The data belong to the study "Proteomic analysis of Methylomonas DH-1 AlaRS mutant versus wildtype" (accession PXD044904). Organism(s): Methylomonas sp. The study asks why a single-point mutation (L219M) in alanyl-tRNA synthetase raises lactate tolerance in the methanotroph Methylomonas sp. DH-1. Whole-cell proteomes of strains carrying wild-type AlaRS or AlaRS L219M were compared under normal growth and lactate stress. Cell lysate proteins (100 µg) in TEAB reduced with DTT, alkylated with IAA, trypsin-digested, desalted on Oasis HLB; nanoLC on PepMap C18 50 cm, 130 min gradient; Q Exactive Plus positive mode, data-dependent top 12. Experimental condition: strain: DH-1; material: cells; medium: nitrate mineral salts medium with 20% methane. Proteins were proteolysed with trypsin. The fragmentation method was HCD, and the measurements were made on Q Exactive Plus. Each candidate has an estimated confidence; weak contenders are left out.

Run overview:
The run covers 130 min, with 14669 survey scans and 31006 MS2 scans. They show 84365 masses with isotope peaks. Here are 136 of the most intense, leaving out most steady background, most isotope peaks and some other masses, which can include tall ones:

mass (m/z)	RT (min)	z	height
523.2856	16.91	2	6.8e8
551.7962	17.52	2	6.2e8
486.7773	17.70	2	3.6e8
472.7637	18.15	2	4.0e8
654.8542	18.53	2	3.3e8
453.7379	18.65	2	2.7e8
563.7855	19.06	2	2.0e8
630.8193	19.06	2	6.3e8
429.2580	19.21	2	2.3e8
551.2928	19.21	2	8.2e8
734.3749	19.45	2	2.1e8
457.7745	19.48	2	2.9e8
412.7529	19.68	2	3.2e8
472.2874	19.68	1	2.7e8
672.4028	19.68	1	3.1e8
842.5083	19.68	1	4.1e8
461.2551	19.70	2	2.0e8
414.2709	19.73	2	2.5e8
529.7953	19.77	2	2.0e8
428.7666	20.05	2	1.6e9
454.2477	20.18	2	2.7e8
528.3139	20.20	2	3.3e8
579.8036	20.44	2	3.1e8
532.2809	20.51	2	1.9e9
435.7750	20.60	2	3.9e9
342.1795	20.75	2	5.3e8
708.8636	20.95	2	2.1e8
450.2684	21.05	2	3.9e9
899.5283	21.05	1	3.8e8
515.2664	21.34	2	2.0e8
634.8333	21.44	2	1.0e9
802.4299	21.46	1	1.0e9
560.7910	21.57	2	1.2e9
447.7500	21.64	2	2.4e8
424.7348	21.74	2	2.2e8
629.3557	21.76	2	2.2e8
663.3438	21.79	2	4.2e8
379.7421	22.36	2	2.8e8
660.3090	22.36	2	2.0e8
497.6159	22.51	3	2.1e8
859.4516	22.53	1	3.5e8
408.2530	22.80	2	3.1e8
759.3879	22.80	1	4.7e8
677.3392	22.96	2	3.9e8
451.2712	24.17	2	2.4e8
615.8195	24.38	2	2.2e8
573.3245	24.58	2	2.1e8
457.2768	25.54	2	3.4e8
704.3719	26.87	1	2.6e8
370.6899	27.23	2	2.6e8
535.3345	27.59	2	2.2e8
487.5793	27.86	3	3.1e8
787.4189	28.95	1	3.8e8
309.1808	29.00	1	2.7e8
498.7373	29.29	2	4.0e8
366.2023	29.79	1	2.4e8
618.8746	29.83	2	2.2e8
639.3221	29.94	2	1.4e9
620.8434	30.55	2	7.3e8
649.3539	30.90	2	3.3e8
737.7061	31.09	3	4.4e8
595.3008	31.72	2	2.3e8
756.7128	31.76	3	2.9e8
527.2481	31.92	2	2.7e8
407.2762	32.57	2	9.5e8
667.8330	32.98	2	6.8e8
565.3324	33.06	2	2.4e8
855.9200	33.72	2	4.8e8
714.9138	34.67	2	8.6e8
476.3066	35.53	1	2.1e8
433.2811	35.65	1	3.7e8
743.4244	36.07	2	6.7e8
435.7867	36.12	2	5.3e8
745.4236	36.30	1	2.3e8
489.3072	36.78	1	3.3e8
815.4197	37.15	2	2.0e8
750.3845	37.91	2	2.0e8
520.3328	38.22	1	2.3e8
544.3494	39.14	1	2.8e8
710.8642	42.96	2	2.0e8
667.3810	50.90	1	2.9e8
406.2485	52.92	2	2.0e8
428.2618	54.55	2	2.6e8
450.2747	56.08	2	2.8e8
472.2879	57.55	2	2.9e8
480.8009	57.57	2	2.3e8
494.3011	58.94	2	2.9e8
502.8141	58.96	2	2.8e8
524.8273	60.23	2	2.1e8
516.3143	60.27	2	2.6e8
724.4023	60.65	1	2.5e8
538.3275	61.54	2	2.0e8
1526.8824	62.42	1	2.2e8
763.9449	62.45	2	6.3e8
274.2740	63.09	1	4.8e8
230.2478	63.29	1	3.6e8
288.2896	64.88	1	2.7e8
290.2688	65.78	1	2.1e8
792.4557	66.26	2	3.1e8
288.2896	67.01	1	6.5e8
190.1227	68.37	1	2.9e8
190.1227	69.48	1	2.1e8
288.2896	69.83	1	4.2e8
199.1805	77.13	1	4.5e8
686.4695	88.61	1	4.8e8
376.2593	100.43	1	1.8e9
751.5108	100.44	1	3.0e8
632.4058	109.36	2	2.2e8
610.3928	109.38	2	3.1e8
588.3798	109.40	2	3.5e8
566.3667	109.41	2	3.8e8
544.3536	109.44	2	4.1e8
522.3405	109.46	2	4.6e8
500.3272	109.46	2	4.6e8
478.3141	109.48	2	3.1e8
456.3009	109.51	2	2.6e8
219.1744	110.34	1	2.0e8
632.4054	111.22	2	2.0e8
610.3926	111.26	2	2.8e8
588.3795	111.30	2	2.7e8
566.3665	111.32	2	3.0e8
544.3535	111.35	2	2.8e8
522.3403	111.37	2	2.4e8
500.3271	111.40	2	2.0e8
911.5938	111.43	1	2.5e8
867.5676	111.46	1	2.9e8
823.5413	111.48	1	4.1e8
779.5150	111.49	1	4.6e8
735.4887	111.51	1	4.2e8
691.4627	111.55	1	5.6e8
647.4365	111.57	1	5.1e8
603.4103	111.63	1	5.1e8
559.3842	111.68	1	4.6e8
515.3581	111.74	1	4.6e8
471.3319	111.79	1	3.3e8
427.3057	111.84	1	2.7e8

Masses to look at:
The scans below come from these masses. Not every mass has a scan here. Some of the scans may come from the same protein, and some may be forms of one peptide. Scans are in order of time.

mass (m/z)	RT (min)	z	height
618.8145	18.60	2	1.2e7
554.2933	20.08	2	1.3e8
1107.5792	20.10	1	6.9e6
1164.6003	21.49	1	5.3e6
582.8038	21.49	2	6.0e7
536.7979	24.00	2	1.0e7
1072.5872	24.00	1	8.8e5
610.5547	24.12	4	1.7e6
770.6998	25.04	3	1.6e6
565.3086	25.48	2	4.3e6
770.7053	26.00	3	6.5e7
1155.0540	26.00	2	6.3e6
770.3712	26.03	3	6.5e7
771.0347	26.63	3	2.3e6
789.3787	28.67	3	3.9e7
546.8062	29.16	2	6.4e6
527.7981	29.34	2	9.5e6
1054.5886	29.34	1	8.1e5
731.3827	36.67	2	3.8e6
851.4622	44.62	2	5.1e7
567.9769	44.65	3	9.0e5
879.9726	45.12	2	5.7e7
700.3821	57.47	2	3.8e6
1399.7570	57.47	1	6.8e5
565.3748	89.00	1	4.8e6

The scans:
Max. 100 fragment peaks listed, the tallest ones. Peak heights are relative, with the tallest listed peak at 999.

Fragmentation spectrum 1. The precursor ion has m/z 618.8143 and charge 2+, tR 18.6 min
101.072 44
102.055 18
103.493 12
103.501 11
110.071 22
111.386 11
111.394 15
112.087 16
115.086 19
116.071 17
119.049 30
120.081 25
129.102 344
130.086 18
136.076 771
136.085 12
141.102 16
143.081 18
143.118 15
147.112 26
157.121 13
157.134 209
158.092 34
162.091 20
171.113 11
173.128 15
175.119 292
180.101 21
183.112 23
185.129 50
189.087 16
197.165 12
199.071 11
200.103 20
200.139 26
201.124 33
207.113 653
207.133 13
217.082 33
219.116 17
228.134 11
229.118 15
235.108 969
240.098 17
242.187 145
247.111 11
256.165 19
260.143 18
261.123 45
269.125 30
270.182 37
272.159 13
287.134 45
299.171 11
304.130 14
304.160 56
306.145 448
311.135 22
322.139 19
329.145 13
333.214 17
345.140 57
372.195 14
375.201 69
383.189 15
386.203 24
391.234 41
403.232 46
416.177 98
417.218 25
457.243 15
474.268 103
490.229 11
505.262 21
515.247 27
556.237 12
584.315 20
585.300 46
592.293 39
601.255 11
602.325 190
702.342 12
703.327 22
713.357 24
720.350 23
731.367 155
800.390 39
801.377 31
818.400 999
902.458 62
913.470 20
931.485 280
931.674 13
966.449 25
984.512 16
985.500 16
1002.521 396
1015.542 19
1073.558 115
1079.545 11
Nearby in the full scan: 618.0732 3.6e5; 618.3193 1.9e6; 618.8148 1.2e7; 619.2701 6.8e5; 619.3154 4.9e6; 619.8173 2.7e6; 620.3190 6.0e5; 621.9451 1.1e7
Peak assignments: y1 +R = 175.119 | y2 +E = 304.160 | y3 +V = 403.232 | y4 +A = 474.268 | y5 +Q = 602.325 | y6 +E = 731.367 | y7 +S = 818.400 | y8 +I = 931.485 | y9 +A = 1002.521 | y10 +A = 1073.558 | b2 +YA = 235.108 | b3 +A = 306.145 | y1-NH3 = 158.092 | y2-NH3 = 287.134 | y3-NH3 = 386.203 | y4-NH3 = 457.243 | y5-H2O = 584.315 | y5-NH3 = 585.300 | y6-H2O = 713.357 | y7-H2O = 800.390 | y7-NH3 = 801.377 | y8-H2O = 913.470 | y9-H2O = 984.512 | y9-NH3 = 985.500 | a2 = 207.113 | AA-CO internal = 115.086 | AA internal = 143.081 | AV-CO internal = 143.118 | AI-CO internal = 157.134 | AV internal = 171.113 | IS-CO internal = 173.128 | IS-H2O internal = 183.112 | AI internal = 185.129 | SE-CO internal = 189.087 | SE-H2O internal = 199.071 | QA internal = 200.103 | IS internal = 201.124 | SE internal = 217.082 | VE internal = 229.118 | AAI internal = 256.165 | AIS internal = 272.159 | QAV internal = 299.171 | EQA-H2O internal = 311.135 | EQA internal = 329.145 | SEQ internal = 345.140 | SEQA internal = 416.177 | imm. Q = 101.072 | imm. E = 102.055 | imm. R-NH3 = 112.087 | imm. Y = 136.076
Best candidate: YAAISEQAVER (near certain)
Protein: Uncharacterized protein (A1356_18695, A0AA91D9U3, Methylomonas koyamae)

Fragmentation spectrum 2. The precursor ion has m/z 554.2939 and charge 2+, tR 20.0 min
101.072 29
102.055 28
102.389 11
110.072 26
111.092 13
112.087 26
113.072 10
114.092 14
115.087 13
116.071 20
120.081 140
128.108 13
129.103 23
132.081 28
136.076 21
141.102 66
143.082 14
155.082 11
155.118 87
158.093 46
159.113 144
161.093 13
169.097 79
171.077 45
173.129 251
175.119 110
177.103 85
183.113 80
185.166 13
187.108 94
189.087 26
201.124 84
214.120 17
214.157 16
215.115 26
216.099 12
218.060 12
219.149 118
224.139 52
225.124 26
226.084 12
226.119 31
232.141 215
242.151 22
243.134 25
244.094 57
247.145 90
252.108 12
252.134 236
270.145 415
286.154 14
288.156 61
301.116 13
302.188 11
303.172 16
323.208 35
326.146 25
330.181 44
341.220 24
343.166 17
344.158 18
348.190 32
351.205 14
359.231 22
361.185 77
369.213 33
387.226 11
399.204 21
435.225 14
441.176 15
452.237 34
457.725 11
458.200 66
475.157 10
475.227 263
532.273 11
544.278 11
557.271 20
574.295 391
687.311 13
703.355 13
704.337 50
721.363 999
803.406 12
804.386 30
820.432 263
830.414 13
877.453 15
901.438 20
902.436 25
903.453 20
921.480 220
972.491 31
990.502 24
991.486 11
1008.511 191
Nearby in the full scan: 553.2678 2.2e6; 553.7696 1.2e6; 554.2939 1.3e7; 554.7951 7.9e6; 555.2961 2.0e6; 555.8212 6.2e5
Peak assignments: y1 +R = 175.119 | y2 +G = 232.141 | y3 +E = 361.185 | y4 +N = 475.227 | y5 +V = 574.295 | y6 +F = 721.363 | y7 +V = 820.432 | y8 +T = 921.480 | y9 +S = 1008.511 | b2 +VS = 187.108 | b3 +T = 288.156 | b4 +V = 387.226 | y1-NH3 = 158.093 | y2-NH3 = 215.115 | y3-NH3 = 344.158 | y4-NH3 = 458.200 | y5-NH3 = 557.271 | y6-H2O = 703.355 | y6-NH3 = 704.337 | y7-NH3 = 803.406 | y8-H2O 2+ = 452.237 | y9-H2O = 990.502 | y9-NH3 = 991.486 | b2-H2O = 169.097 | b3-H2O = 270.145 | b4-H2O = 369.213 | a2 = 159.113 | a4 = 359.231 | ST-CO internal = 161.093 | ST-H2O internal = 171.077 | TV-CO internal = 173.129 | TV-H2O internal = 183.113 | ST internal = 189.087 | TV internal = 201.124 | VN internal = 214.120 | NE-CO internal = 216.099 | VF-CO internal = 219.149 | NE-H2O internal = 226.084 | NE internal = 244.094 | VF internal = 247.145 | NEG internal = 301.116 | TVF-H2O internal = 330.181 | TVF internal = 348.190 | STVF internal = 435.225 | imm. E = 102.055 | imm. R-NH3 = 112.087 | imm. F = 120.081
Best candidate: VSTVFVNEGR (near certain)
Protein: Large ribosomal subunit protein uL22 (rplV, A0A177NZE0, Methylomonas koyamae)

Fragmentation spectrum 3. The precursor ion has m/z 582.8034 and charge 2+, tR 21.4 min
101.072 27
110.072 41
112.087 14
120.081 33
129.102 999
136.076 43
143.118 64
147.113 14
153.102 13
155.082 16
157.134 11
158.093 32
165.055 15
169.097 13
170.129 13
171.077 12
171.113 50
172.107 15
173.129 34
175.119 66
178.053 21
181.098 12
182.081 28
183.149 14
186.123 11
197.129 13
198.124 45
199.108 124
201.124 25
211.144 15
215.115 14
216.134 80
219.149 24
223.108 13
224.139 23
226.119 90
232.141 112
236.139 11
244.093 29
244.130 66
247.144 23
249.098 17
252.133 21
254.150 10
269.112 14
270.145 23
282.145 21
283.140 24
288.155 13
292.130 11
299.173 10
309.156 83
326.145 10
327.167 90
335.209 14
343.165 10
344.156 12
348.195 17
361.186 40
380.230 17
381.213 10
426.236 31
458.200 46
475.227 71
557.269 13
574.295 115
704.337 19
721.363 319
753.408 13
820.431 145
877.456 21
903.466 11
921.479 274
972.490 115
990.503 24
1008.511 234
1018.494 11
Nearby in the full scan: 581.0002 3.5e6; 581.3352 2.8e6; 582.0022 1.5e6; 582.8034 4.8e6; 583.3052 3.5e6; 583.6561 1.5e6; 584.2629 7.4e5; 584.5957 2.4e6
Compared with scan 2, the neutral mass is about 57.02 Da heavier. The peaks in common include scan 2's y2, y3, y4, y5, y6, y7, y8 and y9. Moved by the same mass: that scan's b2 to 244.130.
Peak assignments: y1 +R = 175.119 | y2 +G = 232.141 | y3 +E = 361.186 | y4 +N = 475.227 | y5 +V = 574.295 | y6 +F = 721.363 | y7 +V = 820.431 | y8 +T = 921.479 | y9 +S = 1008.511 | b2 +(cam)-VS = 244.130 | y1-NH3 = 158.093 | y2-NH3 = 215.115 | y3-NH3 = 344.156 | y4-NH3 = 458.200 | y5-NH3 = 557.269 | y6-NH3 = 704.337 | y8-H2O = 903.466 | b2-H2O = 226.119 | b3-H2O = 327.167 | b4-H2O = 426.236 | a1 = 129.102 | a2 = 216.134 | TV-CO internal = 173.129 | TV internal = 201.124 | VF-CO internal = 219.149 | NE internal = 244.093 | VF internal = 247.144 | STV-H2O internal = 270.145 | STV internal = 288.155 | imm. R-NH3 = 112.087 | imm. F = 120.081
Best candidate: (cam)-VSTVFVNEGR (very likely)
Protein: Large ribosomal subunit protein uL22 (rplV, A0A177NZE0, Methylomonas koyamae)

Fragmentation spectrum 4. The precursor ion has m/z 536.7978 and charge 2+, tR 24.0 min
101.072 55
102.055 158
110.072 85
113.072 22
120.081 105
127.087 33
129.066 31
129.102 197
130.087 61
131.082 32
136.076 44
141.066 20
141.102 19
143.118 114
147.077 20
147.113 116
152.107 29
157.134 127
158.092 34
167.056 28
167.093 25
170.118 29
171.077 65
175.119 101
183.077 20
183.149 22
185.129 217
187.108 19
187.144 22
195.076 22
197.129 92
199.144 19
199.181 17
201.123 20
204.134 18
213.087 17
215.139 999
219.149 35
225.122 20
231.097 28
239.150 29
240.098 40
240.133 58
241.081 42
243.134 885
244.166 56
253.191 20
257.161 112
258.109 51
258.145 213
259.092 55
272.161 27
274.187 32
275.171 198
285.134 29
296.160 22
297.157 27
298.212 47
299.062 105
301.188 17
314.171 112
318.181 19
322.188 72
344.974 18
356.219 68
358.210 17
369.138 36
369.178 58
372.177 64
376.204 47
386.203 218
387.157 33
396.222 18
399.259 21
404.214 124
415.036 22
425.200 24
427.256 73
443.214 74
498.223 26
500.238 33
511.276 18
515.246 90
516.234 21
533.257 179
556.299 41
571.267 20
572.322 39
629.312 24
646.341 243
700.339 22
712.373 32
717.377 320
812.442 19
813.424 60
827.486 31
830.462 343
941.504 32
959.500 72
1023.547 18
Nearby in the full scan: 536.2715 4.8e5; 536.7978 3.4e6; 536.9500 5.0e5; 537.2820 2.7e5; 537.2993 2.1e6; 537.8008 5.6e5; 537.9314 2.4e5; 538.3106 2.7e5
Peak assignments: y1 +K = 147.113 | y2 +Q = 275.171 | y3 +E = 404.214 | y4 +E = 533.257 | y5 +L = 646.341 | y6 +A = 717.377 | y7 +L = 830.462 | y8 +E = 959.500 | b2 +LE = 243.134 | b3 +L = 356.219 | b4 +A = 427.256 | y1-H2O = 129.102 | y1-NH3 = 130.087 | y2-H2O = 257.161 | y2-NH3 = 258.145 | y3-H2O = 386.203 | y4-H2O = 515.246 | y4-NH3 = 516.234 | y5-NH3 = 629.312 | b2-H2O = 225.122 | a2 = 215.139 | a4 = 399.259 | LA-CO internal = 157.134 | LA internal = 185.129 | EE-CO internal = 231.097 | EQ-H2O internal = 240.098 | EE-H2O internal = 241.081 | EQ internal = 258.109 | EE internal = 259.092 | ELA-H2O internal = 296.160 | LAL internal = 298.212 | ELA internal = 314.171 | LEE internal = 372.177 | ALEE internal = 443.214 | LEEQ internal = 500.238 | imm. Q = 101.072 | imm. E = 102.055
Best candidate: LELALEEQK (near certain)
Protein: Uncharacterized protein (A1356_18695, A0AA91D9U3, Methylomonas koyamae)

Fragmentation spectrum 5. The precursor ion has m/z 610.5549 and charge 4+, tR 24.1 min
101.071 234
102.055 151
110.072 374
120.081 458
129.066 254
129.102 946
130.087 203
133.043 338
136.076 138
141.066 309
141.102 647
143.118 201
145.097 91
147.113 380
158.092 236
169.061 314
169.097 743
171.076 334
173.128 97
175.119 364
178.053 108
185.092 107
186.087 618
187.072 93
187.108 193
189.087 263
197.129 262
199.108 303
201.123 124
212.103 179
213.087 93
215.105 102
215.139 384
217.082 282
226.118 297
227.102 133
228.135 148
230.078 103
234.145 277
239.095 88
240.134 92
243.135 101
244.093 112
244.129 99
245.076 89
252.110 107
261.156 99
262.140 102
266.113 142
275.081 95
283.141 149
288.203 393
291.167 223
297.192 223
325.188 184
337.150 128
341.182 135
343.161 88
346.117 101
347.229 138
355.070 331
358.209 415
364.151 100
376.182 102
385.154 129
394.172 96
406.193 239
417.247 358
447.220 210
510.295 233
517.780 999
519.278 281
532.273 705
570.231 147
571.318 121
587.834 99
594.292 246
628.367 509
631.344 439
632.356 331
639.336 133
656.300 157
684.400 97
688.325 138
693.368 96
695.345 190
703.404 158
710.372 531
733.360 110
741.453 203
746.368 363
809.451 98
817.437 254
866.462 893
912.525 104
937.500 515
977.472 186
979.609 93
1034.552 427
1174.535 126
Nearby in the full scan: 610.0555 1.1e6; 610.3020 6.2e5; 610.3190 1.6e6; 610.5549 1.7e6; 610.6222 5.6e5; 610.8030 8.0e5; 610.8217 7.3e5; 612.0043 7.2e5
Peak assignments: y1 +R = 175.119 | y2 +L = 288.203 | y3 +E = 417.247 | y4 +D = 532.273 | y5 +V = 631.344 | y6 +D = 746.368 | y10 = 1174.535 | y11 2+ +H = 656.300 | b6 = 628.367 | b7 +I = 741.453 | y1-NH3 = 158.092 | imm. E = 102.055 | imm. H = 110.072
Best candidate: KVLESAIANAEHNENADVDELR via the M+2 peak (very likely)
Protein: Large ribosomal subunit protein uL22 (rplV, A0A177NZE0, Methylomonas koyamae)

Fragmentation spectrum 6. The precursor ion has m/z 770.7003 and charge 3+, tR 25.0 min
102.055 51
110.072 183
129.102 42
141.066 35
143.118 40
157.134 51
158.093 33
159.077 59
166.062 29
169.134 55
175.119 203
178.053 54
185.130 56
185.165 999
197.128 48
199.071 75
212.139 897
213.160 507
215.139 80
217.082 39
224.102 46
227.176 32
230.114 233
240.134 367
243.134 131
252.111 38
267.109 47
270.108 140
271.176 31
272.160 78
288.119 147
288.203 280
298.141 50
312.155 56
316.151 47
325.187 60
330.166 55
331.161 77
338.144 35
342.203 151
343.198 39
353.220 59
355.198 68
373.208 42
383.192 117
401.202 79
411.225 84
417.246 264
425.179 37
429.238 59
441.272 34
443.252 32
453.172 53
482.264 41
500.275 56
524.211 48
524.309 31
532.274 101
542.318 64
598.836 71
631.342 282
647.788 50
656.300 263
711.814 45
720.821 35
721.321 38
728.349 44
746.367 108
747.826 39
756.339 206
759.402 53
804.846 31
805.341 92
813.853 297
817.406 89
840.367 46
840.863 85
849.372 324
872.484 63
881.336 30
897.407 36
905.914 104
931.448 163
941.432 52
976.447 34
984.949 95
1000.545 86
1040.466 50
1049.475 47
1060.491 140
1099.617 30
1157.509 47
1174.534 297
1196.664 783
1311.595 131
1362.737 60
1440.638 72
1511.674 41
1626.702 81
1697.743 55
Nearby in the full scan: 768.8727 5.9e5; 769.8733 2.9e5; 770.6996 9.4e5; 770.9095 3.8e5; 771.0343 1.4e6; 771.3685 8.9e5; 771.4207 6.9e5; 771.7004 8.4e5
Peak assignments: y1 +R = 175.119 | y2 +L = 288.203 | y3 +E = 417.246 | y4 +D = 532.274 | y5 +V = 631.342 | y6 +D = 746.367 | y7 +A = 817.406 | y8 +N = 931.448 | y9 +E = 1060.491 | y10 +N = 1174.534 | y11 +H = 1311.595 | y11 2+ = 656.300 | y12 +E = 1440.638 | y12 2+ = 720.821 | y13 +A = 1511.674 | y13 2+ = 756.339 | y14 +N(deam) = 1626.702 | y14 2+ = 813.853 | y15 +A = 1697.743 | y15 2+ = 849.372 | y16 2+ +I = 905.914 | y17 2+ +A = 941.432 | y18 2+ +S = 984.949 | y19 2+ +E = 1049.475 | b2 +VL = 213.160 | b3 +E = 342.203 | b4 +S = 429.238 | b5 +A = 500.275 | y1-NH3 = 158.093 | y2-NH3 = 271.176 | y10-NH3 = 1157.509 | y11-NH3 2+ = 647.788 | y12-H2O 2+ = 711.814 | y13-NH3 2+ = 747.826 | y14-H2O 2+ = 804.846 | y14-NH3 2+ = 805.341 | y15-NH3 2+ = 840.863 | y16-NH3 2+ = 897.407 | y19-H2O 2+ = 1040.466 | b4-H2O = 411.225 | b5-H2O = 482.264 | a2 = 185.165 | SA-H2O internal = 141.066 | AI-CO internal = 157.134 | SA internal = 159.077 | AI internal = 185.130 | ES-H2O internal = 199.071 | LE-CO internal = 215.139 | ES internal = 217.082 | LE internal = 243.134 | HN internal = 252.111 | EH internal = 267.109 | ESA-H2O internal = 270.108 | SAI internal = 272.160 | ESA internal = 288.119 | LES-H2O internal = 312.155 | LES internal = 330.166 | AEH internal = 338.144 | SAIA internal = 343.198 | LESA internal = 401.202 | N(deam)AEH internal = 453.172 | imm. E = 102.055 | imm. H = 110.072 | y12 2+ 13C = 721.321
Best candidate: VLESAIAN(deam)AEHNENADVDELR (near certain)
Protein: Large ribosomal subunit protein uL22 (rplV, A0A177NZE0, Methylomonas koyamae)

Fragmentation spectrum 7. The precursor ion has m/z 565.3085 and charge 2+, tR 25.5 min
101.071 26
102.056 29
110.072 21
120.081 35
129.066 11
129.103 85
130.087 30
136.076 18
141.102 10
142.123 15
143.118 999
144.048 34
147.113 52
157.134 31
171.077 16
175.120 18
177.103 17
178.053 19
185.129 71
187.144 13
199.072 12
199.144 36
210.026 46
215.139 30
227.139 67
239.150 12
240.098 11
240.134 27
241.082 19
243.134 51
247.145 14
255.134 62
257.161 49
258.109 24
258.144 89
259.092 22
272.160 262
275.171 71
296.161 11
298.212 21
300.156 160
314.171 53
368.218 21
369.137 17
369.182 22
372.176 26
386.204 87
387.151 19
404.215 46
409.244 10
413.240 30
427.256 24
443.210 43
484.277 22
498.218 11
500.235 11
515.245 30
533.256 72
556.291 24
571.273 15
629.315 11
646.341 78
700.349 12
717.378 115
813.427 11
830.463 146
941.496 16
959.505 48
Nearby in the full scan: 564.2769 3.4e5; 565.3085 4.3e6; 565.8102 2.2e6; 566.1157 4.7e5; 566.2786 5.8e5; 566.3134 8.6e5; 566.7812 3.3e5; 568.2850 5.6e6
Against scan 4, the neutral mass is about 57.02 Da heavier. The peaks in common include scan 4's y1, y2, y3, y4, y5, y6, y7 and y8. Moved by the same mass: that scan's b2 to 300.156, b3 to 413.240, b4 to 484.277.
Peak assignments: y1 +K = 147.113 | y2 +Q = 275.171 | y3 +E = 404.215 | y4 +E = 533.256 | y5 +L = 646.341 | y6 +A = 717.378 | y7 +L = 830.463 | y8 +E = 959.505 | b2 +(cam)-LE = 300.156 | b3 +L = 413.240 | b4 +A = 484.277 | y1-H2O = 129.103 | y1-NH3 = 130.087 | y2-H2O = 257.161 | y2-NH3 = 258.144 | y3-H2O = 386.204 | y4-H2O = 515.245 | y5-NH3 = 629.315 | y6-NH3 = 700.349 | y8-H2O = 941.496 | a1 = 143.118 | a2 = 272.160 | LA-CO internal = 157.134 | LA internal = 185.129 | EL-CO internal = 215.139 | EQ-H2O internal = 240.098 | EE-H2O internal = 241.082 | EL internal = 243.134 | EQ internal = 258.109 | EE internal = 259.092 | ELA-H2O internal = 296.161 | LAL internal = 298.212 | ELA internal = 314.171 | LEE internal = 372.176 | EEQ internal = 387.151 | ELAL internal = 427.256 | LEEQ internal = 500.235 | imm. Q = 101.071 | imm. E = 102.056
Best candidate: (cam)-LELALEEQK (very likely)
Protein: Uncharacterized protein (A1356_18695, A0AA91D9U3, Methylomonas koyamae)

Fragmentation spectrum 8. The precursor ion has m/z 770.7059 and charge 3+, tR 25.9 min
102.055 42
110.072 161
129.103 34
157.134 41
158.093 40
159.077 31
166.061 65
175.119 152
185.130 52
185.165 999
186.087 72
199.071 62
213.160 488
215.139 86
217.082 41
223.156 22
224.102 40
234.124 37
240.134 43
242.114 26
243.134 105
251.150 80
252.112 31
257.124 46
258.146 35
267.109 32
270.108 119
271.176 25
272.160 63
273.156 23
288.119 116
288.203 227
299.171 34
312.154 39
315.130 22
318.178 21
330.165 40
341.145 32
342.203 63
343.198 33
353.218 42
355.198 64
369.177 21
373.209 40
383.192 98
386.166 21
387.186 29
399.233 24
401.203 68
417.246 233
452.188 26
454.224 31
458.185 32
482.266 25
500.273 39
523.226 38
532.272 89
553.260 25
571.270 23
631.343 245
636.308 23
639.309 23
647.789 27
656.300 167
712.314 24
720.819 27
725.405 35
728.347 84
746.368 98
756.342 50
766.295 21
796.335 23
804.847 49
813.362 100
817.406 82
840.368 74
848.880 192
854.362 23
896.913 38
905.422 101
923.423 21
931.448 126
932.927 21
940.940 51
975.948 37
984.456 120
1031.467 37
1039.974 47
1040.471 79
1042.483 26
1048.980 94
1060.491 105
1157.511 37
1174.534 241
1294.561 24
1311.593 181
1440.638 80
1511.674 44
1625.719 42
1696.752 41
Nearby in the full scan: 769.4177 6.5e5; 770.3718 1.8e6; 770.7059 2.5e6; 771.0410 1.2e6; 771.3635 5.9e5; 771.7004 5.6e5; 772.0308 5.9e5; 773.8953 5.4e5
Peak assignments: y1 +R = 175.119 | y2 +L = 288.203 | y3 +E = 417.246 | y4 +D = 532.272 | y5 +V = 631.343 | y6 +D = 746.368 | y7 +A = 817.406 | y8 +N = 931.448 | y9 +E = 1060.491 | y10 +N = 1174.534 | y11 +H = 1311.593 | y11 2+ = 656.300 | y12 +E = 1440.638 | y12 2+ = 720.819 | y13 +A = 1511.674 | y13 2+ = 756.342 | y14 +N = 1625.719 | y14 2+ = 813.362 | y15 +A = 1696.752 | y15 2+ = 848.880 | y16 2+ +I = 905.422 | y17 2+ +A = 940.940 | y18 2+ +S = 984.456 | y19 2+ +E = 1048.980 | b2 +VL = 213.160 | b3 +E = 342.203 | b5 +SA = 500.273 | y1-NH3 = 158.093 | y2-NH3 = 271.176 | y3-H2O = 399.233 | y9-H2O = 1042.483 | y10-NH3 = 1157.511 | y11-NH3 = 1294.561 | y11-NH3 2+ = 647.789 | y12-NH3 2+ = 712.314 | y14-NH3 2+ = 804.847 | y15-NH3 2+ = 840.368 | y16-NH3 2+ = 896.913 | y18-NH3 2+ = 975.948 | y19-H2O 2+ = 1039.974 | y19-NH3 2+ = 1040.471 | b5-H2O = 482.266 | a2 = 185.165 | AI-CO internal = 157.134 | SA internal = 159.077 | AI internal = 185.130 | AN internal = 186.087 | ES-H2O internal = 199.071 | LE-CO internal = 215.139 | ES internal = 217.082 | LE internal = 243.134 | HN internal = 252.112 | ANA internal = 257.124 | EH internal = 267.109 | ESA-H2O internal = 270.108 | SAI internal = 272.160 | ESA internal = 288.119 | IAN internal = 299.171 | LES-H2O internal = 312.154 | NAE internal = 315.130 | LES internal = 330.165 | SAIA internal = 343.198 | ANAE internal = 386.166 | LESA internal = 401.203 | NAEH internal = 452.188 | imm. E = 102.055 | imm. H = 110.072
Best candidate: VLESAIANAEHNENADVDELR via the M+1 peak (near certain)
Protein: Large ribosomal subunit protein uL22 (rplV, A0A177NZE0, Methylomonas koyamae)

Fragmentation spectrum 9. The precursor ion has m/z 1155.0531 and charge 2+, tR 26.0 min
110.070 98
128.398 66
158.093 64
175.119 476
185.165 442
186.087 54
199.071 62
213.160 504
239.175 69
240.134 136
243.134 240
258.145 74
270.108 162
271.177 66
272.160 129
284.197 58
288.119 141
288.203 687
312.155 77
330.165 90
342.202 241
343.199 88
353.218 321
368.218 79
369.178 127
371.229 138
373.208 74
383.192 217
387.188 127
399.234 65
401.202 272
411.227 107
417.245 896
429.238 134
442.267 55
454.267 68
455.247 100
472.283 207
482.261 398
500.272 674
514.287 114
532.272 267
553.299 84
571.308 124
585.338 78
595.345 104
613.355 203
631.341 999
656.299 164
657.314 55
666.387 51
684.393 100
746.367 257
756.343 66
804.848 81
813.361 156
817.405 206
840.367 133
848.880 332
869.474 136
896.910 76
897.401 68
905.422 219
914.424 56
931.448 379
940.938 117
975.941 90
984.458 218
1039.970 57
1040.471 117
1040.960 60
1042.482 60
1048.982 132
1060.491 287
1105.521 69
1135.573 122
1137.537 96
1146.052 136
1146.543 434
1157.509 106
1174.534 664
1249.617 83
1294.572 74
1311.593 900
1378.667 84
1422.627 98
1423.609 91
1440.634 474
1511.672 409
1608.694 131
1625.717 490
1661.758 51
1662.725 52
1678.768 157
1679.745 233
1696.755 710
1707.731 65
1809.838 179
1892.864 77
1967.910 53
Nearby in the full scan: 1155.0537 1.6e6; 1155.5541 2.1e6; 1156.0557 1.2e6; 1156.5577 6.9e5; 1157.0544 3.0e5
Compared with scan 6, this peptide measures about 0.99 Da lighter. Shared peaks include that scan's y8, y9, y10, y11, y11 2+, y12, y13 and y13 2+. Shifted by that mass, divided by the ion's charge: that scan's y14 to 1625.717, y14 2+ to 813.361, y15 to 1696.755, y15 2+ to 848.880, y16 2+ to 905.422.
Peak assignments: y1 +R = 175.119 | y2 +L = 288.203 | y3 +E = 417.245 | y4 +D = 532.272 | y5 +V = 631.341 | y6 +D = 746.367 | y7 +A = 817.405 | y8 +N = 931.448 | y9 +E = 1060.491 | y10 +N = 1174.534 | y11 +H = 1311.593 | y11 2+ = 656.299 | y12 +E = 1440.634 | y13 +A = 1511.672 | y13 2+ = 756.343 | y14 +N = 1625.717 | y14 2+ = 813.361 | y15 +A = 1696.755 | y15 2+ = 848.880 | y16 +I = 1809.838 | y16 2+ = 905.422 | y17 2+ +A = 940.938 | y18 +S = 1967.910 | y18 2+ = 984.458 | y19 2+ +E = 1048.982 | y20 2+ +L = 1105.521 | b2 +VL = 213.160 | b3 +E = 342.202 | b4 +S = 429.238 | b5 +A = 500.272 | b6 +I = 613.355 | b7 +A = 684.393 | b9 +NA = 869.474 | b11 +EH = 1135.573 | b12 +N = 1249.617 | b13 +E = 1378.667 | b16 +NAD = 1678.768 | b18 +VD = 1892.864 | y1-NH3 = 158.093 | y2-NH3 = 271.177 | y3-H2O = 399.234 | y8-NH3 = 914.424 | y9-H2O = 1042.482 | y10-NH3 = 1157.509 | y11-NH3 = 1294.572 | y12-H2O = 1422.627 | y12-NH3 = 1423.609 | y14-NH3 = 1608.694 | y14-NH3 2+ = 804.848 | y15-NH3 2+ = 840.367 | y16-NH3 2+ = 896.910 | y18-NH3 2+ = 975.941 | y19-H2O 2+ = 1039.970 | y19-NH3 2+ = 1040.471 | b4-H2O = 411.227 | b5-H2O = 482.261 | b6-H2O = 595.345 | b7-H2O = 666.387 | a2 = 185.165 | precursor-H2O 2+ = 1146.052 | precursor-NH3 2+ = 1146.543 | AN internal = 186.087 | LE internal = 243.134 | ESA-H2O internal = 270.108 | SAI internal = 272.160 | ESA internal = 288.119 | LES-H2O internal = 312.155 | LES internal = 330.165 | SAIA internal = 343.199 | LESA internal = 401.202 | imm. H = 110.070
Best candidate: VLESAIANAEHNENADVDELR (near certain)
Protein: Large ribosomal subunit protein uL22 (rplV, A0A177NZE0, Methylomonas koyamae)

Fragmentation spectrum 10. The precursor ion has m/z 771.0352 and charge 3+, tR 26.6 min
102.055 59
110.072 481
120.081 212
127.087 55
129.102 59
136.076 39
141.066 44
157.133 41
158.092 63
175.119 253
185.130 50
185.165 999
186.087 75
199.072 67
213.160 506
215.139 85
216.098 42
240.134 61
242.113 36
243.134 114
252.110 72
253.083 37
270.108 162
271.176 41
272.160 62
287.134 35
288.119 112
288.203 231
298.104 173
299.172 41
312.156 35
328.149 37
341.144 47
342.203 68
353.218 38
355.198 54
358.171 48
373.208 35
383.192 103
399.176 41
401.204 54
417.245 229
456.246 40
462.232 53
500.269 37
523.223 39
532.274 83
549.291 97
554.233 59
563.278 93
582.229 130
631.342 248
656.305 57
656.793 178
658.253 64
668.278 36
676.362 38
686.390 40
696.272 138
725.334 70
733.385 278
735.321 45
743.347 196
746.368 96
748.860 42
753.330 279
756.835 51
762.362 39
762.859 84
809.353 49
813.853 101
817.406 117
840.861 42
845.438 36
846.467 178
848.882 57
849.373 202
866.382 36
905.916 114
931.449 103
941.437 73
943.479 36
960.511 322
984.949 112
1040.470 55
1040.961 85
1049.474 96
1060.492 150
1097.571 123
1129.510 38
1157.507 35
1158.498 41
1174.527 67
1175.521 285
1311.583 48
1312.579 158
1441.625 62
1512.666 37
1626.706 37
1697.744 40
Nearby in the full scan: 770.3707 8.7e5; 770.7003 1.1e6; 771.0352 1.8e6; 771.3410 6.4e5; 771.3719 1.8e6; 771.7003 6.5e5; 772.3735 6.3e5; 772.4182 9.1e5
Peak assignments: y1 +R = 175.119 | y2 +L = 288.203 | y3 +E = 417.245 | y4 +D = 532.274 | y5 +V = 631.342 | y6 +D = 746.368 | y7 +A = 817.406 | y8 +N = 931.449 | y9 +E = 1060.492 | y10 +N(deam) = 1175.521 | y11 +H = 1312.579 | y11 2+ = 656.793 | y12 +E = 1441.625 | y13 +A = 1512.666 | y13 2+ = 756.835 | y14 +N = 1626.706 | y14 2+ = 813.853 | y15 +A = 1697.744 | y15 2+ = 849.373 | y16 2+ +I = 905.916 | y17 2+ +A = 941.437 | y18 2+ +S = 984.949 | y19 2+ +E = 1049.474 | b2 +VL = 213.160 | b3 +E = 342.203 | b5 +SA = 500.269 | y1-NH3 = 158.092 | y2-NH3 = 271.176 | y10-H2O = 1157.507 | y10-NH3 = 1158.498 | y15-NH3 2+ = 840.861 | y19-H2O 2+ = 1040.470 | y19-NH3 2+ = 1040.961 | a2 = 185.165 | AI-CO internal = 157.133 | AI internal = 185.130 | AN internal = 186.087 | LE-CO internal = 215.139 | LE internal = 243.134 | ESA-H2O internal = 270.108 | SAI internal = 272.160 | ESA internal = 288.119 | IAN internal = 299.172 | LESA internal = 401.204 | imm. E = 102.055 | imm. H = 110.072
Best candidate: VLESAIANAEHN(deam)ENADVDELR via the M+1 peak (very likely)
Protein: Large ribosomal subunit protein uL22 (rplV, A0A177NZE0, Methylomonas koyamae)

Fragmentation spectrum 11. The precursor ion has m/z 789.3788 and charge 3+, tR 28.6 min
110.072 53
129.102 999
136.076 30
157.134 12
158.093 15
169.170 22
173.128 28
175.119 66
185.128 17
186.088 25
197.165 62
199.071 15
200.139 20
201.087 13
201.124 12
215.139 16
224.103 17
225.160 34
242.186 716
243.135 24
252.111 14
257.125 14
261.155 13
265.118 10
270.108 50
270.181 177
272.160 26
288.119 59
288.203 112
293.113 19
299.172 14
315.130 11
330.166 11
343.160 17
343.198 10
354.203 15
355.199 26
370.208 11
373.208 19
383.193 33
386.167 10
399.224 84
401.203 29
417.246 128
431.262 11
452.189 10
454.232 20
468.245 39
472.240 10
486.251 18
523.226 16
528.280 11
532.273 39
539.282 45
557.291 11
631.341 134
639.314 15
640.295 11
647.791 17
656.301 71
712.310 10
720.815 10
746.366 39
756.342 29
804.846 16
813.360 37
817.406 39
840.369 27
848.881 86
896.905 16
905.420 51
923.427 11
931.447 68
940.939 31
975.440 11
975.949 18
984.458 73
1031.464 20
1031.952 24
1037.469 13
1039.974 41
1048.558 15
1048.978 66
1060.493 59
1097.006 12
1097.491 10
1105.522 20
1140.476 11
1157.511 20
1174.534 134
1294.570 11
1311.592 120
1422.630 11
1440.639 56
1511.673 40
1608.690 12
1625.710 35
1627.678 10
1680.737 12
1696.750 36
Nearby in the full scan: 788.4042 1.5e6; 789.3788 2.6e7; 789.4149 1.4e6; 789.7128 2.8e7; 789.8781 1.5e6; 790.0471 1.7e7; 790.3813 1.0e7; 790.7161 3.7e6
Against scan 9, the neutral mass is about 57.02 Da heavier. The peaks in common include scan 9's y14 2+, y15, y15 2+, y16 2+, y17 2+, y18 2+, y19 2+ and y20 2+. Shifted by that mass: scan 9's b2 to 270.181, b3 to 399.224, b4 to 486.251, b5 to 557.291.
Peak assignments: y1 +R = 175.119 | y2 +L = 288.203 | y3 +E = 417.246 | y4 +D = 532.273 | y5 +V = 631.341 | y6 +D = 746.366 | y7 +A = 817.406 | y8 +N = 931.447 | y9 +E = 1060.493 | y10 +N = 1174.534 | y11 +H = 1311.592 | y11 2+ = 656.301 | y12 +E = 1440.639 | y12 2+ = 720.815 | y13 +A = 1511.673 | y13 2+ = 756.342 | y14 +N = 1625.710 | y14 2+ = 813.360 | y15 +A = 1696.750 | y15 2+ = 848.881 | y16 2+ +I = 905.420 | y17 2+ +A = 940.939 | y18 2+ +S = 984.458 | y19 2+ +E = 1048.978 | y20 2+ +L = 1105.522 | b2 +(cam)-VL = 270.181 | b3 +E = 399.224 | b4 +S = 486.251 | b5 +A = 557.291 | b18 2+ = 975.440 | b19 2+ +E = 1039.974 | y1-NH3 = 158.093 | y10-NH3 = 1157.511 | y11-NH3 = 1294.570 | y11-NH3 2+ = 647.791 | y12-H2O = 1422.630 | y12-NH3 2+ = 712.310 | y14-NH3 = 1608.690 | y14-NH3 2+ = 804.846 | y15-NH3 2+ = 840.369 | y16-NH3 2+ = 896.905 | y18-NH3 2+ = 975.949 | y20-NH3 2+ = 1097.006 | b4-H2O = 468.245 | b5-H2O = 539.282 | a1 = 129.102 | a2 = 242.186 | AI-CO internal = 157.134 | AI internal = 185.128 | AN internal = 186.088 | AE internal = 201.087 | LE-CO internal = 215.139 | LE internal = 243.135 | HN internal = 252.111 | ANA internal = 257.125 | ESA-H2O internal = 270.108 | SAI internal = 272.160 | ESA internal = 288.119 | IAN internal = 299.172 | NAE internal = 315.130 | LES internal = 330.166 | SAIA internal = 343.198 | AIAN internal = 370.208 | ANAE internal = 386.167 | LESA internal = 401.203 | NAEH internal = 452.189 | imm. H = 110.072
Best candidate: (cam)-VLESAIANAEHNENADVDELR (likely)
Protein: Large ribosomal subunit protein uL22 (rplV, A0A177NZE0, Methylomonas koyamae), if the peptide is right

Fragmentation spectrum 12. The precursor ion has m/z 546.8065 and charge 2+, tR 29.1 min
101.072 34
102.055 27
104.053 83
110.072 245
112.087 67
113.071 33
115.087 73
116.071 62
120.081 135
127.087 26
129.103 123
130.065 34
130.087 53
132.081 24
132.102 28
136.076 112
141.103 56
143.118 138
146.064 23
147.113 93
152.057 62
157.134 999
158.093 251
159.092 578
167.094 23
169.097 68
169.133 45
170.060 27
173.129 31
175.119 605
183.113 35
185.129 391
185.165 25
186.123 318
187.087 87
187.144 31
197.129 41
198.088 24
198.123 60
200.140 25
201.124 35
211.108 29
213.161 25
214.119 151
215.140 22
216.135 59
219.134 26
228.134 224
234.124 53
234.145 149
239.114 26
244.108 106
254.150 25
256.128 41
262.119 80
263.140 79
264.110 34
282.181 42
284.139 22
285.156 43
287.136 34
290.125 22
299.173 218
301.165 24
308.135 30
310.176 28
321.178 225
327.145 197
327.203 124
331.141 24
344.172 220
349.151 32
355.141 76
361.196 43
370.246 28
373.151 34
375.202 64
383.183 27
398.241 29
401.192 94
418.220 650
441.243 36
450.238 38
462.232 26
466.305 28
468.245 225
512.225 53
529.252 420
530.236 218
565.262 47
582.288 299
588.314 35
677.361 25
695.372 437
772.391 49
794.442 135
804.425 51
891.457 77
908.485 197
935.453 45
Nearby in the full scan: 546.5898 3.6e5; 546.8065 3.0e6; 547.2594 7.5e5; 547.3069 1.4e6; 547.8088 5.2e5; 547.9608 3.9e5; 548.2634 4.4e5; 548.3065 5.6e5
Peak assignments: y1 +K = 147.113 | y2 +S = 234.145 | y3 +S = 321.178 | y4 +F = 468.245 | y5 +N = 582.288 | y6 +L = 695.372 | y7 +V = 794.442 | y8 +N = 908.485 | b2 +AL = 185.129 | b3 +N = 299.173 | b4 +V = 398.241 | y1-H2O = 129.103 | y1-NH3 = 130.087 | y2-H2O = 216.135 | y4-H2O = 450.238 | y5-NH3 = 565.262 | y6-H2O = 677.361 | y8-NH3 = 891.457 | a2 = 157.134 | a4 = 370.246 | LNV internal = 327.203 | NFS-H2O internal = 331.141 | NFS internal = 349.151 | LNF internal = 375.202 | NVLN internal = 441.243 | LNFS internal = 462.232 | imm. F = 120.081
Best candidate: ALNVLNFSSK (near certain)
Protein: Large ribosomal subunit protein uL22 (rplV, A0A177NZE0, Methylomonas koyamae)

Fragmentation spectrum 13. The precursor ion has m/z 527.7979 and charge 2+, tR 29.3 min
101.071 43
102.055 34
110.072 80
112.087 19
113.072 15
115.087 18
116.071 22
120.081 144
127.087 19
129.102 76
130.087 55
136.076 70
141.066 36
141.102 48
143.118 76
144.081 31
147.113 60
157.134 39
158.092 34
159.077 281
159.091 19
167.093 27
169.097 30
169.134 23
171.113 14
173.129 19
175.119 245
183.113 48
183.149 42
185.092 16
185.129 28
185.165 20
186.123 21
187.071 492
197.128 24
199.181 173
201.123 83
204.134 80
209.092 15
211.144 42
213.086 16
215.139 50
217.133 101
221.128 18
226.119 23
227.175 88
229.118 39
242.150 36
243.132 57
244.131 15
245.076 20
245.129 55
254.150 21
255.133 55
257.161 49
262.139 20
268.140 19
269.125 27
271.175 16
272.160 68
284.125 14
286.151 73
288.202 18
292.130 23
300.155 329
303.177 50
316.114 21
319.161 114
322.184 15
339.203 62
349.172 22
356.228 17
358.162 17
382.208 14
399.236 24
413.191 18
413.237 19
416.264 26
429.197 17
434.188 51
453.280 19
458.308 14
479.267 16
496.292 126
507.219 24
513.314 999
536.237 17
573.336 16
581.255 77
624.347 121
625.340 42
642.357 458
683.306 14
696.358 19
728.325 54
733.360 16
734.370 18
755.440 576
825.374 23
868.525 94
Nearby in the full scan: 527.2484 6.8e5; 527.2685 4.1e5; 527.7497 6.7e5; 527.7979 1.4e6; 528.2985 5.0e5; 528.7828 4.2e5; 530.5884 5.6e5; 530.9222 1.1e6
Peak assignments: y1 +R = 175.119 | y2 +Q = 303.177 | y3 +L = 416.264 | y4 +P = 513.314 | y4 2+ = 257.161 | y5 +E = 642.357 | y6 +L = 755.440 | y7 +L = 868.525 | b2 +DA = 187.071 | b3 +L = 300.155 | b4 +L = 413.237 | y1-NH3 = 158.092 | y2-NH3 = 286.151 | y3-NH3 = 399.236 | y4-NH3 = 496.292 | y5-H2O = 624.347 | a2 = 159.077 | a3 = 272.160 | AL-CO internal = 157.134 | PL-CO internal = 183.149 | AL internal = 185.129 | LL-CO internal = 199.181 | PL internal = 211.144 | LE-CO internal = 215.139 | LL internal = 227.175 | LQ internal = 242.150 | LE internal = 243.132 | PLQ internal = 339.203 | imm. Q = 101.071 | imm. E = 102.055 | imm. R-NH3 = 112.087
Best candidate: DALLEPLQR (near certain)
Protein: Uncharacterized protein (A1356_18695, A0AA91D9U3, Methylomonas koyamae)

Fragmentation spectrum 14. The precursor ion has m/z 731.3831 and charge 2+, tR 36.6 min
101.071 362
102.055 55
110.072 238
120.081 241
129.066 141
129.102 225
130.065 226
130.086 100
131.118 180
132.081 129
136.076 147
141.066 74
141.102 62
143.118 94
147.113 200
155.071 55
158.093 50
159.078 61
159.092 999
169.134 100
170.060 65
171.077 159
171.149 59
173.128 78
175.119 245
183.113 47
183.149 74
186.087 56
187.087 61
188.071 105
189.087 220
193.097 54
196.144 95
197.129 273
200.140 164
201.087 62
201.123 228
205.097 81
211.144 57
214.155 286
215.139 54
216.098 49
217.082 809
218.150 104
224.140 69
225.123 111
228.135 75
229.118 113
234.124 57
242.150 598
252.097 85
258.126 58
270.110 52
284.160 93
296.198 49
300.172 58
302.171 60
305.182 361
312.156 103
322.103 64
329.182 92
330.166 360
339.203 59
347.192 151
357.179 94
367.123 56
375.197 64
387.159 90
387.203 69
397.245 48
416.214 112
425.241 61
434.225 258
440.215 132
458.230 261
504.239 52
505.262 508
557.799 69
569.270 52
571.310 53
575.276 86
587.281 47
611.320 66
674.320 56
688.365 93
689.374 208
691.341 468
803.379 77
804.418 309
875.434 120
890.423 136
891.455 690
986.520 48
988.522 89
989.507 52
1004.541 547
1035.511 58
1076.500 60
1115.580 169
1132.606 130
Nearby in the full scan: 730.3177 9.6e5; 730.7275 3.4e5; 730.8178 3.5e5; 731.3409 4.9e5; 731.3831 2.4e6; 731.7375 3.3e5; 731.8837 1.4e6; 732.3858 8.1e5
Peak assignments: y1 +K = 147.113 | y2 +A = 218.150 | y3 +S = 305.182 | y4 +E = 434.225 | y5 +A = 505.262 | y6 +W = 691.341 | y7 +L = 804.418 | y8 +S = 891.455 | y9 +L = 1004.541 | y10 +Q = 1132.606 | b2 +TD = 217.082 | b3 +L = 330.166 | b4 +Q = 458.230 | b5 +L = 571.310 | y1-H2O = 129.102 | y1-NH3 = 130.086 | y2-H2O = 200.140 | y2-NH3 = 201.123 | y4-H2O = 416.214 | y6-NH3 = 674.320 | y10-NH3 = 1115.580 | y10-H2O 2+ = 557.799 | b3-H2O = 312.156 | b4-H2O = 440.215 | a2 = 189.087 | a3 = 302.171 | SA-H2O internal = 141.066 | SA internal = 159.078 | AE internal = 201.087 | LQ-CO internal = 214.155 | DL internal = 229.118 | LQ internal = 242.150 | LW internal = 300.172 | QLS internal = 329.182 | DLQ internal = 357.179 | SLW internal = 387.203 | imm. Q = 101.071 | imm. E = 102.055 | imm. W = 159.092
Best candidate: TDLQLSLWAESAK (near certain)
Protein: Uncharacterized protein (A1356_18695, A0AA91D9U3, Methylomonas koyamae)

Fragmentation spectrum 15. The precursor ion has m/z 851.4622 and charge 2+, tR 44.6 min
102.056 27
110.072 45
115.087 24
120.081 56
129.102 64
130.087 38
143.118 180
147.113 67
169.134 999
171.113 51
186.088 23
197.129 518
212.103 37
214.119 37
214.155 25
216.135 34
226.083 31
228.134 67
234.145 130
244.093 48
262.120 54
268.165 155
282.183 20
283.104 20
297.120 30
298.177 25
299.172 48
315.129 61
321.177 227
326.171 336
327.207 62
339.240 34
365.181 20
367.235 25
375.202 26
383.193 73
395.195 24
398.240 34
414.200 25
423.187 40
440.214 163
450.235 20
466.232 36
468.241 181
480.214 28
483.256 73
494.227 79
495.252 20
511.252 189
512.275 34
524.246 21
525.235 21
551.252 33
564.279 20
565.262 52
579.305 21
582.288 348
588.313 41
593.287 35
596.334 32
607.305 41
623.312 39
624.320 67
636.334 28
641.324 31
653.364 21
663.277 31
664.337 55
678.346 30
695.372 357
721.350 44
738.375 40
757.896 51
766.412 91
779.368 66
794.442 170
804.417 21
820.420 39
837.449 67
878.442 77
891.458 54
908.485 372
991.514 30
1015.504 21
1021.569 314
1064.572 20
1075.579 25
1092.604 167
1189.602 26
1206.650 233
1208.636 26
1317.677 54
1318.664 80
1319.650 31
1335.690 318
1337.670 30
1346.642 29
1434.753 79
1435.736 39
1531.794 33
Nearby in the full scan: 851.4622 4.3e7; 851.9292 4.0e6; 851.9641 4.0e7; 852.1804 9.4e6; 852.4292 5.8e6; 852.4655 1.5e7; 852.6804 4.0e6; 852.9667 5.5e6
Relative to scan 12, the neutral mass is about 609.31 Da heavier. Shared peaks include that scan's y1, y2, y3, y4, y5 and y6. Shifted by that mass: scan 12's b2 to 794.442 (b8 here), b3 to 908.485 (b9 here).
Peak assignments: y1 +K = 147.113 | y2 +S = 234.145 | y3 +S = 321.177 | y4 +F = 468.241 | y5 +N = 582.288 | y6 +L = 695.372 | y9 +LNV = 1021.569 | y10 +A = 1092.604 | y11 +N = 1206.650 | y12 +E = 1335.690 | y13 +V = 1434.753 | y14 2+ +P = 766.412 | b2 +GL = 171.113 | b3 +P = 268.165 | b4 +V = 367.235 | b8 = 794.442 | b9 +N = 908.485 | y1-H2O = 129.102 | y1-NH3 = 130.087 | y2-H2O = 216.135 | y4-H2O = 450.235 | y5-H2O = 564.279 | y5-NH3 = 565.262 | y6-NH3 = 678.346 | y10-NH3 = 1075.579 | y12-H2O = 1317.677 | y12-NH3 = 1318.664 | y14-NH3 2+ = 757.896 | b6-NH3 = 593.287 | b7-NH3 = 664.337 | b9-NH3 = 891.458 | a2 = 143.118 | a4 = 339.240 | PV-CO internal = 169.134 | NA internal = 186.088 | PV internal = 197.129 | NV internal = 214.119 | EN-H2O internal = 226.083 | LN internal = 228.134 | EN internal = 244.093 | NF internal = 262.120 | ENA-H2O internal = 297.120 | NAL internal = 299.172 | ENA internal = 315.129 | PVE internal = 326.171 | LNF internal = 375.202 | ALNV internal = 398.240 | VENA internal = 414.200 | PVEN internal = 440.214 | PVENA internal = 511.252 | imm. E = 102.056 | imm. F = 120.081
Best candidate: GLPVENALNVLNFSSK (near certain)
Protein: Large ribosomal subunit protein uL22 (rplV, A0A177NZE0, Methylomonas koyamae)

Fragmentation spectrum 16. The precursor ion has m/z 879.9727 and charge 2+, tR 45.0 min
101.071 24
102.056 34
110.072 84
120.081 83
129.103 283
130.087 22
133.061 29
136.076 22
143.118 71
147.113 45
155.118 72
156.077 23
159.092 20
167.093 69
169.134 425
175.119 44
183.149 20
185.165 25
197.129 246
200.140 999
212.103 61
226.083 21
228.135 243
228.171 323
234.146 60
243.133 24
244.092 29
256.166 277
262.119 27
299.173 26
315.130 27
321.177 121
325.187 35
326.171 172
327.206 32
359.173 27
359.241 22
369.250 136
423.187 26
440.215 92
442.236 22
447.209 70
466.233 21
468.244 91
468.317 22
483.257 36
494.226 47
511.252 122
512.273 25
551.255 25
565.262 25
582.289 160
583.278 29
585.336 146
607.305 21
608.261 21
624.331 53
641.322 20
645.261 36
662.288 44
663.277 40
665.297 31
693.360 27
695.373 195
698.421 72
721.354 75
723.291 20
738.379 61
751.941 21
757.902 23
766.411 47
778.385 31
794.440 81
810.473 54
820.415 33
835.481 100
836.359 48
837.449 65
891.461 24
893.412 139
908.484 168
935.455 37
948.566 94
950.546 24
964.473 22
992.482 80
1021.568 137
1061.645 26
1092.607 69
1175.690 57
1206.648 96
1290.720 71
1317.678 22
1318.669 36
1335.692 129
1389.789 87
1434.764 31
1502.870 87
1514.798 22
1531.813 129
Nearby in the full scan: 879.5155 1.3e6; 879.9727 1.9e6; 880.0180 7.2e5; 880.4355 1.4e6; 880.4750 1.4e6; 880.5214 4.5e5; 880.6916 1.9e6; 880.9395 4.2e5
Relative to scan 15, this peptide measures about 57.02 Da heavier. Recurring here: scan 15's y5, y6, y9, y10, y11, y12, y13 and y14 2+. Shifted by that mass: that scan's b2 to 228.135, b3 to 325.187.
Peak assignments: y1 +K = 147.113 | y2 +S = 234.146 | y3 +S = 321.177 | y4 +F = 468.244 | y5 +N = 582.289 | y6 +L = 695.373 | y7 +V = 794.440 | y8 +N = 908.484 | y9 +L = 1021.568 | y10 +A = 1092.607 | y11 +N = 1206.648 | y12 +E = 1335.692 | y13 +V = 1434.764 | y14 +P = 1531.813 | y14 2+ = 766.411 | b2 +(cam)-GL = 228.135 | b3 +P = 325.187 | b7 = 738.379 | y1-H2O = 129.103 | y1-NH3 = 130.087 | y5-NH3 = 565.262 | y8-NH3 = 891.461 | y12-H2O = 1317.678 | y12-NH3 = 1318.669 | y14-NH3 = 1514.798 | y14-NH3 2+ = 757.902 | b7-NH3 = 721.354 | a2 = 200.140 | PV-CO internal = 169.134 | PV internal = 197.129 | EN-H2O internal = 226.083 | EN internal = 244.092 | NF internal = 262.119 | NAL internal = 299.173 | ENA internal = 315.130 | PVE internal = 326.171 | PVEN internal = 440.215 | PVENA internal = 511.252 | PVENAL internal = 624.331 | imm. E = 102.056 | imm. F = 120.081
Best candidate: (cam)-GLPVENALNVLNFSSK (likely)
Protein: Large ribosomal subunit protein uL22 (rplV, A0A177NZE0, Methylomonas koyamae), if the peptide is right

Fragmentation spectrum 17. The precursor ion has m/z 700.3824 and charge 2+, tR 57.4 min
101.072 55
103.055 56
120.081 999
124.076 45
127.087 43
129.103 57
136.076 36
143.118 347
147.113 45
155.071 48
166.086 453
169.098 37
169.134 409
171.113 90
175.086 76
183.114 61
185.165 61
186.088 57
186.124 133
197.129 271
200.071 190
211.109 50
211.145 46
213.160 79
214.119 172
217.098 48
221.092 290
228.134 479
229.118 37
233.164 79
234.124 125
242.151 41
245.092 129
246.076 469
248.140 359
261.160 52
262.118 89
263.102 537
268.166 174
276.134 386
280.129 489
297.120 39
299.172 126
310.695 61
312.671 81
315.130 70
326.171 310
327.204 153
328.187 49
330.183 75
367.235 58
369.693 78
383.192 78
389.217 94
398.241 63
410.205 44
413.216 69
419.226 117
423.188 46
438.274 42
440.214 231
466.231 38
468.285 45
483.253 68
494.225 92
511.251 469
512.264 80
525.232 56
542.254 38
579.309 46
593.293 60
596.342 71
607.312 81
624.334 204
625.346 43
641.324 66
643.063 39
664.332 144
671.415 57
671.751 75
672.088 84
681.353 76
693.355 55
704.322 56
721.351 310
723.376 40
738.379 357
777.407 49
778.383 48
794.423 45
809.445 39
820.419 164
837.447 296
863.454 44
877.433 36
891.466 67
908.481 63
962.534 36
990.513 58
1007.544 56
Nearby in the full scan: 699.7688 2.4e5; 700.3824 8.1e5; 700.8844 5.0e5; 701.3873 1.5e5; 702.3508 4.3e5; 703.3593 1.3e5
Relative to scan 15, this peptide measures about 302.16 Da lighter. Recurring here: scan 15's b2, b3, b4 and b9. Shifted by that mass: that scan's y4 to 166.086 (y1 here), y5 to 280.129 (y2 here).
Peak assignments: y1 +F = 166.086 | y2 +N = 280.129 | b2 +GL = 171.113 | b3 +P = 268.166 | b4 +V = 367.235 | b7 +ENA = 681.353 | b9 +LN = 908.481 | b10 +V = 1007.544 | y2-H2O = 262.118 | y2-NH3 = 263.102 | b6-NH3 = 593.293 | b7-NH3 = 664.332 | b8-NH3 = 777.407 | b9-NH3 = 891.466 | b10-NH3 = 990.513 | a2 = 143.118 | ENA-H2O internal = 297.120 | NAL internal = 299.172 | ENA internal = 315.130 | PVE internal = 326.171 | LNV internal = 327.204 | ALNV internal = 398.241 | NALN internal = 413.216 | PVEN internal = 440.214 | PVENA internal = 511.251 | PVENAL internal = 624.334 | imm. F = 120.081
Best candidate: GLPVENALNVLNF (near certain)
Protein: Large ribosomal subunit protein uL22 (rplV, A0A177NZE0, Methylomonas koyamae)

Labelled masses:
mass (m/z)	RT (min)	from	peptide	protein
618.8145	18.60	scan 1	YAAISEQAVER	Uncharacterized protein (A0AA91D9U3)
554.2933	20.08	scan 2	VSTVFVNEGR	rplV
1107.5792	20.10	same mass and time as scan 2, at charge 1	VSTVFVNEGR	rplV
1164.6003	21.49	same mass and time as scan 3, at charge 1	(cam)-VSTVFVNEGR	rplV
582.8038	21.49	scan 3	(cam)-VSTVFVNEGR	rplV
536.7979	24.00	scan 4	LELALEEQK	Uncharacterized protein (A0AA91D9U3)
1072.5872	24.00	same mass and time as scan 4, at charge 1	LELALEEQK	Uncharacterized protein (A0AA91D9U3)
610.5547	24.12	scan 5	KVLESAIANAEHNENADVDELR via the M+2 peak	rplV
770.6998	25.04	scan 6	VLESAIAN(deam)AEHNENADVDELR	rplV
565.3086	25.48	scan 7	(cam)-LELALEEQK	Uncharacterized protein (A0AA91D9U3)
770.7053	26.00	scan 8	VLESAIANAEHNENADVDELR via the M+1 peak	rplV
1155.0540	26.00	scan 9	VLESAIANAEHNENADVDELR	rplV
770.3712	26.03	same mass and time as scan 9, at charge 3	VLESAIANAEHNENADVDELR	rplV
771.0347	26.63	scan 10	VLESAIANAEHN(deam)ENADVDELR via the M+1 peak	rplV
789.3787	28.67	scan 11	(cam)-VLESAIANAEHNENADVDELR (uncertain)	rplV, if the peptide is right
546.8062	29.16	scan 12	ALNVLNFSSK	rplV
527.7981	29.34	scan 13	DALLEPLQR	Uncharacterized protein (A0AA91D9U3)
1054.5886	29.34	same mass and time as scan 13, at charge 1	DALLEPLQR	Uncharacterized protein (A0AA91D9U3)
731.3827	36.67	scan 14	TDLQLSLWAESAK	Uncharacterized protein (A0AA91D9U3)
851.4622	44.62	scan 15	GLPVENALNVLNFSSK	rplV
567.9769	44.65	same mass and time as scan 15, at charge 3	GLPVENALNVLNFSSK	rplV
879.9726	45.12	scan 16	(cam)-GLPVENALNVLNFSSK (uncertain)	rplV, if the peptide is right
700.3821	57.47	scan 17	GLPVENALNVLNF	rplV
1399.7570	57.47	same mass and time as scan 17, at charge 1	GLPVENALNVLNF	rplV
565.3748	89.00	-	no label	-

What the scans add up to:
- Scans 1, 4, 7, 13 and 14: 4 peptides of Uncharacterized protein (A1356_18695, A0AA91D9U3, Methylomonas koyamae). These scans cover residues 148-158, 167-179, 184-192 and 204-212 of its 452 residues.
- Scans 2, 3, 5, 6, 8, 9, 10, 12, 15 and 17: 6 peptides of Large ribosomal subunit protein uL22 (rplV, A0A177NZE0, Methylomonas koyamae). These scans cover residues 26-41 and 49-80 of its 110 residues. Scans 11 and 16 may belong here too.